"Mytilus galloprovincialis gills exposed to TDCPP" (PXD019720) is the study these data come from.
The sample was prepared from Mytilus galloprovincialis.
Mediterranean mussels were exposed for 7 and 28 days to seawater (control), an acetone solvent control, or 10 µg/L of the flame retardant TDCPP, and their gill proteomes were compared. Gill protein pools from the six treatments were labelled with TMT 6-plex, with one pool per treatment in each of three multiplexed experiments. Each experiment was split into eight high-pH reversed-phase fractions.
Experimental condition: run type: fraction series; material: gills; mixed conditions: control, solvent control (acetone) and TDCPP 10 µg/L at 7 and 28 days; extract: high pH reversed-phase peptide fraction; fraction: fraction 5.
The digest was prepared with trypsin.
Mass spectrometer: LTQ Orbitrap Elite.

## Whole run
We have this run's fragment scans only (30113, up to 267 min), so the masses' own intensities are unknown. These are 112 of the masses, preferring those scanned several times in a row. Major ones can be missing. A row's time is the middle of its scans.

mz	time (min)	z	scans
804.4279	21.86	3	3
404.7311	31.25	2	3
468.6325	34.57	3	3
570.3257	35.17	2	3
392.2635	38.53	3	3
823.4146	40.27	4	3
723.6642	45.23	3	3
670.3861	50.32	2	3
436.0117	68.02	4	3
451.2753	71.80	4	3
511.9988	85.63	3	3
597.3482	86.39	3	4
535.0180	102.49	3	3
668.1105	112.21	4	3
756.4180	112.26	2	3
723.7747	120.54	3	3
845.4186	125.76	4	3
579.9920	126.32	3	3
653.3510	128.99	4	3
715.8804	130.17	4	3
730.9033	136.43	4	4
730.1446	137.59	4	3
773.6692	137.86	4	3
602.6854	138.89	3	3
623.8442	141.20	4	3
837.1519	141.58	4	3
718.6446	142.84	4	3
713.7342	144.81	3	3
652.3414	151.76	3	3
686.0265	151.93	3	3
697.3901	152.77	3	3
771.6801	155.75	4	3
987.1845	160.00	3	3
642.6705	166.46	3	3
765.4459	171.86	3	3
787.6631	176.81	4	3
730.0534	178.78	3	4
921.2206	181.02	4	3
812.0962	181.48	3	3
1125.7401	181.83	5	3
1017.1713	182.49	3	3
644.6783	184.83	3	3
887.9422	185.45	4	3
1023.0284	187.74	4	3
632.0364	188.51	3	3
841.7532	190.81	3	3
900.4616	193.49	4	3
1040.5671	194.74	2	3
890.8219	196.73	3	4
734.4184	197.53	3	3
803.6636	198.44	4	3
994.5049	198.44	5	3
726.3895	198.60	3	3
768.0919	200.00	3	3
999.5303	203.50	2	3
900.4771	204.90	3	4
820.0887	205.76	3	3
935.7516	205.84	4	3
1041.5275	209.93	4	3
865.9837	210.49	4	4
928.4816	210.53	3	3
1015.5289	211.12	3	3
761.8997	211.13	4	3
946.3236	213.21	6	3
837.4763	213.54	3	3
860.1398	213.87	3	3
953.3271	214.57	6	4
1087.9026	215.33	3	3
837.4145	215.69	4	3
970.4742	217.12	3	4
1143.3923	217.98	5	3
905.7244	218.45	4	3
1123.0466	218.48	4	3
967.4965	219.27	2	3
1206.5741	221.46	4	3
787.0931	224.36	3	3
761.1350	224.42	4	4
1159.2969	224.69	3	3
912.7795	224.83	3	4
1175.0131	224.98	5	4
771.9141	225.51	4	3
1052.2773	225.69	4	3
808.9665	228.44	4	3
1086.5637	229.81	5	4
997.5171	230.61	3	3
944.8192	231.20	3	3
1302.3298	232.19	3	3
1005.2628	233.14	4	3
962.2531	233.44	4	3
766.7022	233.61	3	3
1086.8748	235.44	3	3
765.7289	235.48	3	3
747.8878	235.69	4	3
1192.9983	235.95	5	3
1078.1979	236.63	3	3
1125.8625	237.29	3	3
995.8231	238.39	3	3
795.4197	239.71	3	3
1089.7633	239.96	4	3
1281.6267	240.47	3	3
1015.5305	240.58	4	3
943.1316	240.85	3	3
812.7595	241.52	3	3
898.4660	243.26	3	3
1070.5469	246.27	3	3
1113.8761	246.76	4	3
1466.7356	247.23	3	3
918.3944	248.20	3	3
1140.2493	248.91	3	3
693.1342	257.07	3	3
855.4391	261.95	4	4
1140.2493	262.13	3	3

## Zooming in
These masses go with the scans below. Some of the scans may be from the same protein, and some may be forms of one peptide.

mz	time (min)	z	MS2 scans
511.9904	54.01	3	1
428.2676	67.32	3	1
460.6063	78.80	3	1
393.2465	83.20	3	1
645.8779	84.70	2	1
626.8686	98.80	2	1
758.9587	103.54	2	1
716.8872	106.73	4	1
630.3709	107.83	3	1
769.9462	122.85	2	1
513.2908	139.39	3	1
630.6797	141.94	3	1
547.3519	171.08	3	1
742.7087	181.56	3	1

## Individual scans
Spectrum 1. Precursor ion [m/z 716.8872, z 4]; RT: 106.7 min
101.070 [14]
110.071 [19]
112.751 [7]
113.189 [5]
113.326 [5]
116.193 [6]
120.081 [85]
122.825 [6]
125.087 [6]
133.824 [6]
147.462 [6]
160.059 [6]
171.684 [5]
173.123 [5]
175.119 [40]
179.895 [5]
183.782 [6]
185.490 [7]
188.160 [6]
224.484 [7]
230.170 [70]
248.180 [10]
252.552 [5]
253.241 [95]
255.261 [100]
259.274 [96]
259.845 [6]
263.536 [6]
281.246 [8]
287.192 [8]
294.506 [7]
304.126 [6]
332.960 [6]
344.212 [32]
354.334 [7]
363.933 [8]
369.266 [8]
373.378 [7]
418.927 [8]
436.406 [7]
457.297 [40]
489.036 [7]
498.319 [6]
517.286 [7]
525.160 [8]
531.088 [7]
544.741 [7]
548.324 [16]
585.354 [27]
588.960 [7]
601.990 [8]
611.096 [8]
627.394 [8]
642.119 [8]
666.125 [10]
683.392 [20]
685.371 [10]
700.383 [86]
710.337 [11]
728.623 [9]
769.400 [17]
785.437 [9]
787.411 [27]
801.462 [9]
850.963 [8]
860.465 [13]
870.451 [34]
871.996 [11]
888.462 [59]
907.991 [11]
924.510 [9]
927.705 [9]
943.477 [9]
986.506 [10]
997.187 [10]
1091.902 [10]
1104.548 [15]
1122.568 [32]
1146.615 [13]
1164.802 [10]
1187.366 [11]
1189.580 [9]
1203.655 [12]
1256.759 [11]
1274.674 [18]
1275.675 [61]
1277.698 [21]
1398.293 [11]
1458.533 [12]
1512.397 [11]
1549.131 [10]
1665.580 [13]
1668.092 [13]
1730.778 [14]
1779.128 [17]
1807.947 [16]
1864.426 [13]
Sequences that fit:
- (tmt)-NLQDSTFSLSGQQIDEK(tmt)SPRR, high
Identified fragments:
175.119 y1
871.996 y13 2+
344.212 b1
457.297 b2
585.354 b3
700.383 b4
787.411 b5
888.462 b6
1122.568 b8
769.400 b5-H2O
870.451 b6-H2O
1104.548 b8-H2O
860.465 a6
101.070 immonium Q
120.081 immonium F
230.170 tag ion

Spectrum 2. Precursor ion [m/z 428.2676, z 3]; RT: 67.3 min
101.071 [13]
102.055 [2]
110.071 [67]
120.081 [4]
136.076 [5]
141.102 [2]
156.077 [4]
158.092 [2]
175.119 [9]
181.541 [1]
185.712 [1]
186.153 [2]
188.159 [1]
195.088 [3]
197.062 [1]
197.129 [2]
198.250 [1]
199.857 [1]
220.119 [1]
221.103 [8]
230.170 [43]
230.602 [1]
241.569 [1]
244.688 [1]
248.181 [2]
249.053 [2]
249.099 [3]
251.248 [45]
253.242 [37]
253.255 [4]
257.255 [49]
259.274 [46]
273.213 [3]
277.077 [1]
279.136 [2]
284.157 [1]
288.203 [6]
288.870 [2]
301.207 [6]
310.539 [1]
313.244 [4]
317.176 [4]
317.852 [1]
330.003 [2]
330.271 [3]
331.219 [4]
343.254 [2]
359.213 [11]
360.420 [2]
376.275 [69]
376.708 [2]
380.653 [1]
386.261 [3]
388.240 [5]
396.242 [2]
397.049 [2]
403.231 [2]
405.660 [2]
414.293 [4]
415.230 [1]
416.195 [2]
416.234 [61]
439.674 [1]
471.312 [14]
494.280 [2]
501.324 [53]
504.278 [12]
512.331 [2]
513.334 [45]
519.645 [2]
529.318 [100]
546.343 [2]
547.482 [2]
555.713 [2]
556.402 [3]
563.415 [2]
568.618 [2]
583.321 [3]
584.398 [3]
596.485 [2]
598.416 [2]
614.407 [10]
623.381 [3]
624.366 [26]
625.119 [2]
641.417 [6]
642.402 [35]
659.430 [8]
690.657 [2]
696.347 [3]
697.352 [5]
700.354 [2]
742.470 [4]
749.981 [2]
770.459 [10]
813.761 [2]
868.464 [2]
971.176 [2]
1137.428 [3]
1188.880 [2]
Sequences that fit:
- (tmt)-EGLLQHK(tmt), moderate
Identified fragments:
376.275 y1
513.334 y2
359.213 b1
416.234 b2
529.318 b3
642.402 b4
770.459 b5
623.381 y3-H2O
624.366 y3-NH3
331.219 a1
388.240 a2
501.324 a3
614.407 a4
742.470 a5
101.071 immonium Q
102.055 immonium E
110.071 immonium H
230.170 tag ion

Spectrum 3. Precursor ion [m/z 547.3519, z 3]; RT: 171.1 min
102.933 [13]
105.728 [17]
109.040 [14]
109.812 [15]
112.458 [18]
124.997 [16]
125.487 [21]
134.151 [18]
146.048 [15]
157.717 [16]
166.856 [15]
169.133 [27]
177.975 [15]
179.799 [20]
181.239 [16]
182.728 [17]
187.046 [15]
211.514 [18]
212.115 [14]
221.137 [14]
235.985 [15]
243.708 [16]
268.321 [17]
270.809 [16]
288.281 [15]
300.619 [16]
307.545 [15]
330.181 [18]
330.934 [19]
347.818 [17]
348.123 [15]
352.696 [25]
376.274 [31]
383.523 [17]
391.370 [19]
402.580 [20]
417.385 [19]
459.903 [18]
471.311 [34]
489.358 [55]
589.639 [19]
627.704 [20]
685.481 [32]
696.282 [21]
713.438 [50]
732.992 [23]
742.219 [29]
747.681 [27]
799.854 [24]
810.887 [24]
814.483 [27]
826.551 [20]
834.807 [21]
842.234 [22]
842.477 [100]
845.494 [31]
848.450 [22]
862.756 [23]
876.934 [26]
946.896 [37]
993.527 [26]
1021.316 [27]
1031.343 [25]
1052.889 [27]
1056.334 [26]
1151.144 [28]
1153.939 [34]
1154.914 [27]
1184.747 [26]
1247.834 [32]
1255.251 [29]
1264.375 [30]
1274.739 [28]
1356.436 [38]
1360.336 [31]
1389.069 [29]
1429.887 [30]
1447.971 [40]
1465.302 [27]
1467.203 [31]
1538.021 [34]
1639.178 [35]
Sequences that fit:
- (tmt)-QLIEELPVLK(tmt), very high
Identified fragments:
376.274 y1
489.358 y2
685.481 y4
471.311 b2
713.438 b4
842.477 b5
814.483 a5

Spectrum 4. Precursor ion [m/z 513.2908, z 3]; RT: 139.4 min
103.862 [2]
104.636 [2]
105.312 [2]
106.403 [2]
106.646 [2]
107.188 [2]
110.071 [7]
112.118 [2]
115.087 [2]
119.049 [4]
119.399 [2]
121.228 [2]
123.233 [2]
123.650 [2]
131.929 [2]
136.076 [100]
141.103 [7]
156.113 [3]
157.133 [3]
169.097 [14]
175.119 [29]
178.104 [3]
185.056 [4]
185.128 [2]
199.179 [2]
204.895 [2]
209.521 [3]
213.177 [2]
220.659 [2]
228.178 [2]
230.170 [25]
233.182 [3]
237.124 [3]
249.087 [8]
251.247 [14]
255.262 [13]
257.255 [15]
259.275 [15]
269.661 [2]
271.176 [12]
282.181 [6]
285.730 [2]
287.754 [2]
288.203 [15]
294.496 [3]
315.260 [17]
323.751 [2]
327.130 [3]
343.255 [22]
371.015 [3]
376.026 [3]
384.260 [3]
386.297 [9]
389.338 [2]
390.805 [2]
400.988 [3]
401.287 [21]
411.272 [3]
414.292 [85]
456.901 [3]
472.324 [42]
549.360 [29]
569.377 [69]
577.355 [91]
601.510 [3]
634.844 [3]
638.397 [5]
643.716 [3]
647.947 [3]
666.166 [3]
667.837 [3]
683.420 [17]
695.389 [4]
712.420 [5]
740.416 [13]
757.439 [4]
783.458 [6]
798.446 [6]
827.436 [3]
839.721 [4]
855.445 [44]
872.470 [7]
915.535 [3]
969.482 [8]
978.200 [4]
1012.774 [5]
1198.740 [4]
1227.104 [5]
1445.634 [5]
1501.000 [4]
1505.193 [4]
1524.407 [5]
Sequences that fit:
- (tmt)-LAYYDNPAILR, very high
Identified fragments:
175.119 y1
288.203 y2
401.287 y3
472.324 y4
569.377 y5
683.420 y6
798.446 y7
343.255 b1
414.292 b2
577.355 b3
740.416 b4
855.445 b5
969.482 b6
271.176 y2-NH3
384.260 y3-NH3
315.260 a1
386.297 a2
549.360 a3
712.420 a4
141.103 int PA-CO
157.133 int AI-CO
169.097 int PA
185.128 int AI
282.181 int PAI
327.130 int DNP
136.076 immonium Y
230.170 tag ion

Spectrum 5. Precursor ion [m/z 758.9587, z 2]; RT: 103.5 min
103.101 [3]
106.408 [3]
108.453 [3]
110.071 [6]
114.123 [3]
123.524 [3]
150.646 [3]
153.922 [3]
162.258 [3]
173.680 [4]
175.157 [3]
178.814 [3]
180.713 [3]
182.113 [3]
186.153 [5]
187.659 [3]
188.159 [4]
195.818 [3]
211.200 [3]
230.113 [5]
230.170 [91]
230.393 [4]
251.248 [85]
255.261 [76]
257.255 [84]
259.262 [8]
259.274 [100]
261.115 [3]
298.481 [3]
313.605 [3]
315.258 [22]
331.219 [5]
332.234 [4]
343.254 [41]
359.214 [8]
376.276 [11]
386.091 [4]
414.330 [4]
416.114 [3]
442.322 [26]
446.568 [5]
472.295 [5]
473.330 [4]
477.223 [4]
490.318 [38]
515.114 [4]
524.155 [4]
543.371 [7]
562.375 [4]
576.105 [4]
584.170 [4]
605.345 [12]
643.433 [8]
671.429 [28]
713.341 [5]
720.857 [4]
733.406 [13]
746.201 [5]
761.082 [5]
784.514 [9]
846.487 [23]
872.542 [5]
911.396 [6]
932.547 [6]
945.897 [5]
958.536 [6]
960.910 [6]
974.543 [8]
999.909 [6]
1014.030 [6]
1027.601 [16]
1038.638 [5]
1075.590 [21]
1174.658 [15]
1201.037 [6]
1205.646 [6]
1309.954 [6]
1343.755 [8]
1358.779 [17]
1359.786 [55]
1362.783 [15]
Sequences that fit:
- (tmt)-LVTQIQDNK(tmt), very high
Identified fragments:
376.276 y1
490.318 y2
605.345 y3
733.406 y4
846.487 y5
974.543 y6
1075.590 y7
1174.658 y8
343.254 b1
442.322 b2
543.371 b3
671.429 b4
784.514 b5
1027.601 b7
315.258 a1
414.330 a2
643.433 a4
230.170 tag ion

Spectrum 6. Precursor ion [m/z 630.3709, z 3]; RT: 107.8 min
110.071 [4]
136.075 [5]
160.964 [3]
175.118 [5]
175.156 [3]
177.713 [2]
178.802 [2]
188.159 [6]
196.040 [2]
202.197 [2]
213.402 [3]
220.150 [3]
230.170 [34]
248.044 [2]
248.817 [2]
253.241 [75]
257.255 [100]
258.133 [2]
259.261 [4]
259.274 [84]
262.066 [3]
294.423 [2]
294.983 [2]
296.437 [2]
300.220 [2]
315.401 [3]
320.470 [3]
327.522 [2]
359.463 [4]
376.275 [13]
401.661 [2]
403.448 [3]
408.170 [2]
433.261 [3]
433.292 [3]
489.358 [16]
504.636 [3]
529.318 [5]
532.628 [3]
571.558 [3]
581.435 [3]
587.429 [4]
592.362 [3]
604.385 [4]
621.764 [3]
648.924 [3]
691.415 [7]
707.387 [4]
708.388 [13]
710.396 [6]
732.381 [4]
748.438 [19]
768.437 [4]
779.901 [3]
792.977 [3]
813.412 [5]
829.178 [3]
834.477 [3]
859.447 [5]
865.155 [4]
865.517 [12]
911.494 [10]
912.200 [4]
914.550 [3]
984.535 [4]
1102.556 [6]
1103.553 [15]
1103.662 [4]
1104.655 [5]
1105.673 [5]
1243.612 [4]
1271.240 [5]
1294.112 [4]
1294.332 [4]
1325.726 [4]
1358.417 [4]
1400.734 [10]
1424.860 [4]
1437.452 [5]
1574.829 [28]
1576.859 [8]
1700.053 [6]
Sequences that fit:
- (tmt)-K(tmt)YDLYGSDIK(tmt), very high
Identified fragments:
376.275 y1
489.358 y2
604.385 y3
691.415 y4
748.438 y5
911.494 y6
587.429 b1
865.517 b3
433.261 b3 2+
1400.734 b8
136.075 immonium Y
230.170 tag ion

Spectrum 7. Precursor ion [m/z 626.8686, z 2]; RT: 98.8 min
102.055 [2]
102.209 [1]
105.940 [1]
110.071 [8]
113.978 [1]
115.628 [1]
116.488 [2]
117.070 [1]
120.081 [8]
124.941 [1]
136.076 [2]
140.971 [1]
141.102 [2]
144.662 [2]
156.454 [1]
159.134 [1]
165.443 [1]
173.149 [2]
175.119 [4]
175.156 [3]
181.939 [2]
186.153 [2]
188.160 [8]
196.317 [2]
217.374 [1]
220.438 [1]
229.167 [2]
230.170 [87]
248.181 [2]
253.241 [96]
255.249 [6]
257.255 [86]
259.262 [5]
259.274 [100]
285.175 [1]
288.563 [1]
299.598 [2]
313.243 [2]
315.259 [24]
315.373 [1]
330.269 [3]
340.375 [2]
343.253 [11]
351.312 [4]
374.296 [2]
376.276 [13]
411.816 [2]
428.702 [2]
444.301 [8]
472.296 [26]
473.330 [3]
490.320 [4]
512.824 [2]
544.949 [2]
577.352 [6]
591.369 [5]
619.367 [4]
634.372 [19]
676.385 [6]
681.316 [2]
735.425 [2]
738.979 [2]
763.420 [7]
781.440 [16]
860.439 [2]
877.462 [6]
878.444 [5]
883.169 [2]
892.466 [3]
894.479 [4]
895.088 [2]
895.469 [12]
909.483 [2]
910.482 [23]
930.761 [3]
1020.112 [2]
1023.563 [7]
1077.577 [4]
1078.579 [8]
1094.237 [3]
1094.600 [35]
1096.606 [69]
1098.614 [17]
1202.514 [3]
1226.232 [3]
Sequences that fit:
- (tmt)-IEFGSNK(tmt), very high
Identified fragments:
376.276 y1
490.320 y2
577.352 y3
634.372 y4
781.440 y5
910.482 y6
343.253 b1
472.296 b2
619.367 b3
676.385 b4
763.420 b5
877.462 b6
892.466 y6-H2O
860.439 b6-NH3
315.259 a1
444.301 a2
591.369 a3
735.425 a5
102.055 immonium E
120.081 immonium F
230.170 tag ion

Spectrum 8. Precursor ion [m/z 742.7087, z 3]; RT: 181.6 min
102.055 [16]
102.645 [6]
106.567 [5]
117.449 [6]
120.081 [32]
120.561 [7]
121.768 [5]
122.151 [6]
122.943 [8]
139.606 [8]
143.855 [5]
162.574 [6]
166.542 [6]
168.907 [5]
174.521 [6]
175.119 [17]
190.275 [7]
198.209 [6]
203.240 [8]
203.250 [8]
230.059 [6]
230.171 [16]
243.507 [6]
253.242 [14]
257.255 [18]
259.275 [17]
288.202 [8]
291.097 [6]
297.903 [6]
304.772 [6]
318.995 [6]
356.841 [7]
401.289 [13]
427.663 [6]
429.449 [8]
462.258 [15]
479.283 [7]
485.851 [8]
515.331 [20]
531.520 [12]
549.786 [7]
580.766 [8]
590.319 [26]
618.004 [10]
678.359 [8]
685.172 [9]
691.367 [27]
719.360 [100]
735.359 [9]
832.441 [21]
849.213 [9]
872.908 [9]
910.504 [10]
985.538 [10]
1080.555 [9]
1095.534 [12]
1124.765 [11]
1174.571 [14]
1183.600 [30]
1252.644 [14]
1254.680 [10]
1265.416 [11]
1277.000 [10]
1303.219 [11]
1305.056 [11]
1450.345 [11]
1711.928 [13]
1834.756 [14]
Sequences that fit:
- (tmt)-TMQEIFDM(ox)ENNINLLR, very high
Identified fragments:
175.119 y1
288.202 y2
401.289 y3
515.331 y4
985.538 y8
462.258 b2
590.319 b3
719.360 b4
832.441 b5
1183.600 y10-CH4SO
691.367 a4
102.055 immonium E
120.081 immonium F
230.171 tag ion

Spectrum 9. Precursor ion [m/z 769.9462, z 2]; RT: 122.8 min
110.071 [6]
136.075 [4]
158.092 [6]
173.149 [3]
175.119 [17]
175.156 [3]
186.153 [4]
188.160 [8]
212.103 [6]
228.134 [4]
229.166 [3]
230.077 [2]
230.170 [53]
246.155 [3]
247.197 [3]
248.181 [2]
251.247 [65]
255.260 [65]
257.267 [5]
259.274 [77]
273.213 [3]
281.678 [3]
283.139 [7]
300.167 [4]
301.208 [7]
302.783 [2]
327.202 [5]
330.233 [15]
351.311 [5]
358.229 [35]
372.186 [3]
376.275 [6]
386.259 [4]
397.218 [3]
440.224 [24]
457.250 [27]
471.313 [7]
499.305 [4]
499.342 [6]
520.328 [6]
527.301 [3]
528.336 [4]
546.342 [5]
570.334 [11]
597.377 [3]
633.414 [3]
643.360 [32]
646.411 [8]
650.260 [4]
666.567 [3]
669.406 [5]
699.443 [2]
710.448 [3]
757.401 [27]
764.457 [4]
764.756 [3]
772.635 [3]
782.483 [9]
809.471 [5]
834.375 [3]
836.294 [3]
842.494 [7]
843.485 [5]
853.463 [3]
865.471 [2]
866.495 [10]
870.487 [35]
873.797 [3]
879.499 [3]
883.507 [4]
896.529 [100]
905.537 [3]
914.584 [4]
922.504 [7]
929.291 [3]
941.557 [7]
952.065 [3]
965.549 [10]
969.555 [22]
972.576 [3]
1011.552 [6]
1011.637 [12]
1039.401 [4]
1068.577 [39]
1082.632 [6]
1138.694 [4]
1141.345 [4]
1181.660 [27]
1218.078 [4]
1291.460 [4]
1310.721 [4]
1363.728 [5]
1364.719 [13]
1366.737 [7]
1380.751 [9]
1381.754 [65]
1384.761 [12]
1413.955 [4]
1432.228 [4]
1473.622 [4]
Sequences that fit:
- (tmt)-QIGN(deam)NLVIPGGAR, very high
Identified fragments:
175.119 y1
246.155 y2
457.250 y5
570.334 y6
669.406 y7
782.483 y8
896.529 y9
1011.552 y10
1068.577 y11
1181.660 y12
358.229 b1
471.313 b2
528.336 b3
643.360 b4
757.401 b5
870.487 b6
969.555 b7
1082.632 b8
158.092 y1-NH3
440.224 y5-NH3
879.499 y9-NH3
853.463 b6-NH3
330.233 a1
842.494 a6
941.557 a7
212.103 int PGG
228.134 int NL
230.077 int N(deam)N
283.139 int PGGA
327.202 int NLV
230.170 tag ion

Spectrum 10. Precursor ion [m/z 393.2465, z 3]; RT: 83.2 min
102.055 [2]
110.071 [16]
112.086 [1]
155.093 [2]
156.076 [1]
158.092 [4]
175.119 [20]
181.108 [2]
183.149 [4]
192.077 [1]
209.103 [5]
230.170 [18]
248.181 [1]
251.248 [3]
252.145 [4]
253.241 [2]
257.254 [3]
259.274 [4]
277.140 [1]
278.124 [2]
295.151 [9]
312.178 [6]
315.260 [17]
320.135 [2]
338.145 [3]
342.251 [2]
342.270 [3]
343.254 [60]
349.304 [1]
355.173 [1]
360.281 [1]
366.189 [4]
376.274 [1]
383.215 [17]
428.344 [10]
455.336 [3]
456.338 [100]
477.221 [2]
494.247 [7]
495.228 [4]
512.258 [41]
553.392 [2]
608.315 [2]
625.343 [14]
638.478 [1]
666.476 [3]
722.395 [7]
Sequences that fit:
- (tmt)-IIPIEAHR, very high
Identified fragments:
175.119 y1
312.178 y2
383.215 y3
512.258 y4
625.343 y5
722.395 y6
343.254 b1
456.338 b2
553.392 b3
666.476 b4
158.092 y1-NH3
295.151 y2-NH3
366.189 y3-NH3
494.247 y4-H2O
495.228 y4-NH3
608.315 y5-NH3
315.260 a1
428.344 a2
638.478 a4
181.108 int AH-CO
209.103 int AH
320.135 int EAH-H2O
338.145 int EAH
102.055 immonium E
110.071 immonium H
112.086 immonium R-NH3
230.170 tag ion

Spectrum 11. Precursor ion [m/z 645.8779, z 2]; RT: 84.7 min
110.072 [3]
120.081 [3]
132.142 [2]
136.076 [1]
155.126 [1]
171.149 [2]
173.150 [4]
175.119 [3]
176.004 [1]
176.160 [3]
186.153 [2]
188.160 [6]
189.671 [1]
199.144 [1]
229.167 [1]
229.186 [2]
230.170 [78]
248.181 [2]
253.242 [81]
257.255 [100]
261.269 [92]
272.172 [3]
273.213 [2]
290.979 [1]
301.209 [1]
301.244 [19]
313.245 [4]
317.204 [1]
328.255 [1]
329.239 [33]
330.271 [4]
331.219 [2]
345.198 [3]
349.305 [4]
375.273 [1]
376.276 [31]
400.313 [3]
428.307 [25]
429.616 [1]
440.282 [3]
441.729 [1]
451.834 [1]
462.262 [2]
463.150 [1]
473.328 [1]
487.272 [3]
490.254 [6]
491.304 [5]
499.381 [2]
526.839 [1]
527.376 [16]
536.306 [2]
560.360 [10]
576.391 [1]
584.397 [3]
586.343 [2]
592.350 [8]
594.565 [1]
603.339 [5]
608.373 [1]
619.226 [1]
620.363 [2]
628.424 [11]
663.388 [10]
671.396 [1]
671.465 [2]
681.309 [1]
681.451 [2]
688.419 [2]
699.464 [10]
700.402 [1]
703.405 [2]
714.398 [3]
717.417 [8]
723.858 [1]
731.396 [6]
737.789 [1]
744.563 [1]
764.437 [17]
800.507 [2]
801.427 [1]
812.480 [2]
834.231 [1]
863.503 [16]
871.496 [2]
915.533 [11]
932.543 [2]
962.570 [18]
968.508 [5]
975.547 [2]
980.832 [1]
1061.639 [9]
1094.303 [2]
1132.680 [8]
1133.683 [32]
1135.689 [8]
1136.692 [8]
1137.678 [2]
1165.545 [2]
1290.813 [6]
Sequences that fit:
- (tmt)-EMLQPSK(tmt), low
Identified fragments:
376.276 y1
560.360 y3
688.419 y4
932.543 y6
490.254 b2
603.339 b3
731.396 b4
671.396 y4-NH3
331.219 a1
462.262 a2
703.405 a4
230.170 tag ion
Probably mixed in: (tmt)-VVVTATDK(tmt) (2+), giving b2 428.307, y2 491.304, b3 527.376, y3 592.350, b4 628.424, y4 663.388, b5 699.464, y5 764.437, b6 800.507, y6 863.503, b7 915.533, y7 962.570

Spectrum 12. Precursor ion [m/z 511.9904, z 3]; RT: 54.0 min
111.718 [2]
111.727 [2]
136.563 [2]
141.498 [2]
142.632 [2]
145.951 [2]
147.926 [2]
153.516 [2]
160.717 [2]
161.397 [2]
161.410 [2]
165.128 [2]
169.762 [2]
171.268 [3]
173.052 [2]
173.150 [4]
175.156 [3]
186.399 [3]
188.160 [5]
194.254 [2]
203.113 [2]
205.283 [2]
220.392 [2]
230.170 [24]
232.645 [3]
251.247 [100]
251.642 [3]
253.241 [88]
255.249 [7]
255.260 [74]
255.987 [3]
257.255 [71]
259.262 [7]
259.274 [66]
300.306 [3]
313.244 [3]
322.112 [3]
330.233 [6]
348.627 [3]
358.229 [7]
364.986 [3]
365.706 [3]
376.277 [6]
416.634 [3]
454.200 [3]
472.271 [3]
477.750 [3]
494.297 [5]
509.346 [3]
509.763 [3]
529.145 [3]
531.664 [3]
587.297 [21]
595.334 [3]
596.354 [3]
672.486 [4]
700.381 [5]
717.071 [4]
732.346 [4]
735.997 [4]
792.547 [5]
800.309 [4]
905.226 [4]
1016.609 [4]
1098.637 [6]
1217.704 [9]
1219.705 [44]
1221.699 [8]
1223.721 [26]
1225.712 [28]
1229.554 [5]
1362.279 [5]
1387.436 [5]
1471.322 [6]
Sequences that fit:
- (tmt)-QNDITK(tmt)K(tmt), low
Identified fragments:
376.277 y1
358.229 b1
472.271 b2
587.297 b3
700.381 b4
330.233 a1
230.170 tag ion

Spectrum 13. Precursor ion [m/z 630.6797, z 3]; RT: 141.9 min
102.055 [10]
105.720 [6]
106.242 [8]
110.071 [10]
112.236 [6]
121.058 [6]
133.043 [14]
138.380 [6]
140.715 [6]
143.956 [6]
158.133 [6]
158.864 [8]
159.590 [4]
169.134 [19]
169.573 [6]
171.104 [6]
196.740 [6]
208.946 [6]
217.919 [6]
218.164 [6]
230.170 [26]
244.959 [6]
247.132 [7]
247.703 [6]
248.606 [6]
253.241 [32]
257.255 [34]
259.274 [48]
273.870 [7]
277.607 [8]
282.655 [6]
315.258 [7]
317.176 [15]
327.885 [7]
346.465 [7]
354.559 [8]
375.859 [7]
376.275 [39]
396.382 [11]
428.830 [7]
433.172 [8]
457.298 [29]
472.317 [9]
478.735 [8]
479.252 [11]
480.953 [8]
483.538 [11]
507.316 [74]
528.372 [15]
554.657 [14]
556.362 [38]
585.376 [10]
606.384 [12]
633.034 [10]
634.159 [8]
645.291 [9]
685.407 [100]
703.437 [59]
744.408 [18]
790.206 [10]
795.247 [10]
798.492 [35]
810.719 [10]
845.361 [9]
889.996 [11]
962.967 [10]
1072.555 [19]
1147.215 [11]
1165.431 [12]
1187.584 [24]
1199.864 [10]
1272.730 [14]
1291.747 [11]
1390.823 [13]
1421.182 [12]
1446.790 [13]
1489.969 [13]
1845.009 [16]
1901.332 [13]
Sequences that fit:
- (tmt)-INVELC(cam)NDPVMK(tmt), very high
Identified fragments:
376.275 y1
507.316 y2
606.384 y3
703.437 y4
457.298 b2
556.362 b3
685.407 b4
798.492 b5
1072.555 b7
1187.584 b8
315.258 a1
528.372 a3
102.055 immonium E
133.043 immonium C(cam)
230.170 tag ion

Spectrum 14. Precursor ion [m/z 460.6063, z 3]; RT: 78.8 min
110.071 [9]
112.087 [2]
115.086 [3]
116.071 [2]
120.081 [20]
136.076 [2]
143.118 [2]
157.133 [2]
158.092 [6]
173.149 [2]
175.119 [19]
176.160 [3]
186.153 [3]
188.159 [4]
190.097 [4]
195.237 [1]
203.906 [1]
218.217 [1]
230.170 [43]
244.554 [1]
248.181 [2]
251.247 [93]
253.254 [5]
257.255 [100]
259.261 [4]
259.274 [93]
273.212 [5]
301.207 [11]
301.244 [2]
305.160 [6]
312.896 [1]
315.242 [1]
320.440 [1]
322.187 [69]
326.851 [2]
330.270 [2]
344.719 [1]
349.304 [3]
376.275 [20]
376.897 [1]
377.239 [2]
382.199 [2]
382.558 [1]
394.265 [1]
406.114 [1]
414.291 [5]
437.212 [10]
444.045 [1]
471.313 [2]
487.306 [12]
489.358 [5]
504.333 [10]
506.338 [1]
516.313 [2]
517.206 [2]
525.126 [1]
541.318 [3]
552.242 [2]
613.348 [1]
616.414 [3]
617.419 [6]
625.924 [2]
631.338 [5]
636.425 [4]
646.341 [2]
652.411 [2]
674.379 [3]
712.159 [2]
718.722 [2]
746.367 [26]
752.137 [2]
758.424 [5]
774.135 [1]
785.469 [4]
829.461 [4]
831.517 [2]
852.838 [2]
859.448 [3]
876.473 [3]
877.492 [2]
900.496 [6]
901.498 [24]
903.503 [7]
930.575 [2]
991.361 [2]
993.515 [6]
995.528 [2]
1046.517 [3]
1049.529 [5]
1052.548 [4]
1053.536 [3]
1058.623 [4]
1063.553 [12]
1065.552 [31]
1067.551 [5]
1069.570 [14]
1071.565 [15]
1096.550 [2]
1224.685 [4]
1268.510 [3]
Sequences that fit:
- (tmt)-ALGK(tmt)DDFR, very high
Identified fragments:
175.119 y1
322.187 y2
437.212 y3
552.242 y4
301.207 b1
414.291 b2
471.313 b3
1058.623 b6
158.092 y1-NH3
305.160 y2-NH3
273.212 a1
112.087 immonium R-NH3
120.081 immonium F
230.170 tag ion

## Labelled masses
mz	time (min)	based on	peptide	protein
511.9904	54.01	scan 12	(tmt)-QNDITK(tmt)K(tmt) (uncertain)	Tektin (A0A8B6HQ37), if the peptide is right
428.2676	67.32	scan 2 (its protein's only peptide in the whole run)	(tmt)-EGLLQHK(tmt) (uncertain)	ABC-type glutathione-S-conjugate transporter (A0A8B6BQI9), if the peptide is right (rests on one peptide)
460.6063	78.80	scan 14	(tmt)-ALGK(tmt)DDFR	dihydropyrimidinase (A0A8B6H9E3)
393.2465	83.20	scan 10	(tmt)-IIPIEAHR	Dynein heavy chain, axonemal (A0A8B6FDU3)
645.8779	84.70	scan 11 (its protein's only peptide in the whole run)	(tmt)-EMLQPSK(tmt) (only a guess)	Splicing factor 3A subunit 3 (A0A8B6FGC6), if the peptide is right (rests on one peptide)
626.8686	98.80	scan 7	(tmt)-IEFGSNK(tmt)	Dynein heavy chain, axonemal (A0A8B6FDU3)
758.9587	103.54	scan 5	(tmt)-LVTQIQDNK(tmt)	Mitochondrial import receptor subunit TOM40 (A0A8B6EVJ7)
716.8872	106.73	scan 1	(tmt)-NLQDSTFSLSGQQIDEK(tmt)SPRR	dihydropyrimidinase (A0A8B6H9E3)
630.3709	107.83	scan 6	(tmt)-K(tmt)YDLYGSDIK(tmt)	glutathione transferase (A0A8B6DSG8)
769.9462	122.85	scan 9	(tmt)-QIGN(deam)NLVIPGGAR	dihydropyrimidinase (A0A8B6H9E3)
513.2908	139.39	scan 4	(tmt)-LAYYDNPAILR	Tektin (A0A8B6HQ37)
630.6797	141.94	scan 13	(tmt)-INVELC(cam)NDPVMK(tmt)	Tektin (A0A8B6HQ37)
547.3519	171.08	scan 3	(tmt)-QLIEELPVLK(tmt)	Dynein heavy chain, axonemal (A0A8B6FDU3)
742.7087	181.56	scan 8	(tmt)-TMQEIFDM(ox)ENNINLLR	Tektin (A0A8B6HQ37)

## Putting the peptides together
- Scans 1, 9 and 14: 3 peptides of dihydropyrimidinase (MGAL_10B083983, A0A8B6H9E3). These scans cover residues 88-100, 386-393 and 585-605 of its 622 residues.
- Scans 3, 7 and 10: 3 peptides of Dynein heavy chain, axonemal (MGAL_10B089675, A0A8B6FDU3). These scans cover residues 726-732 and 1229-1246 of its 1298 residues.
- Scans 4, 8 and 13: 3 peptides of Tektin (MGAL_10B037938, A0A8B6HQ37). These scans cover residues 21-31, 362-377 and 401-412 of its 489 residues. Scan 12 may belong here too.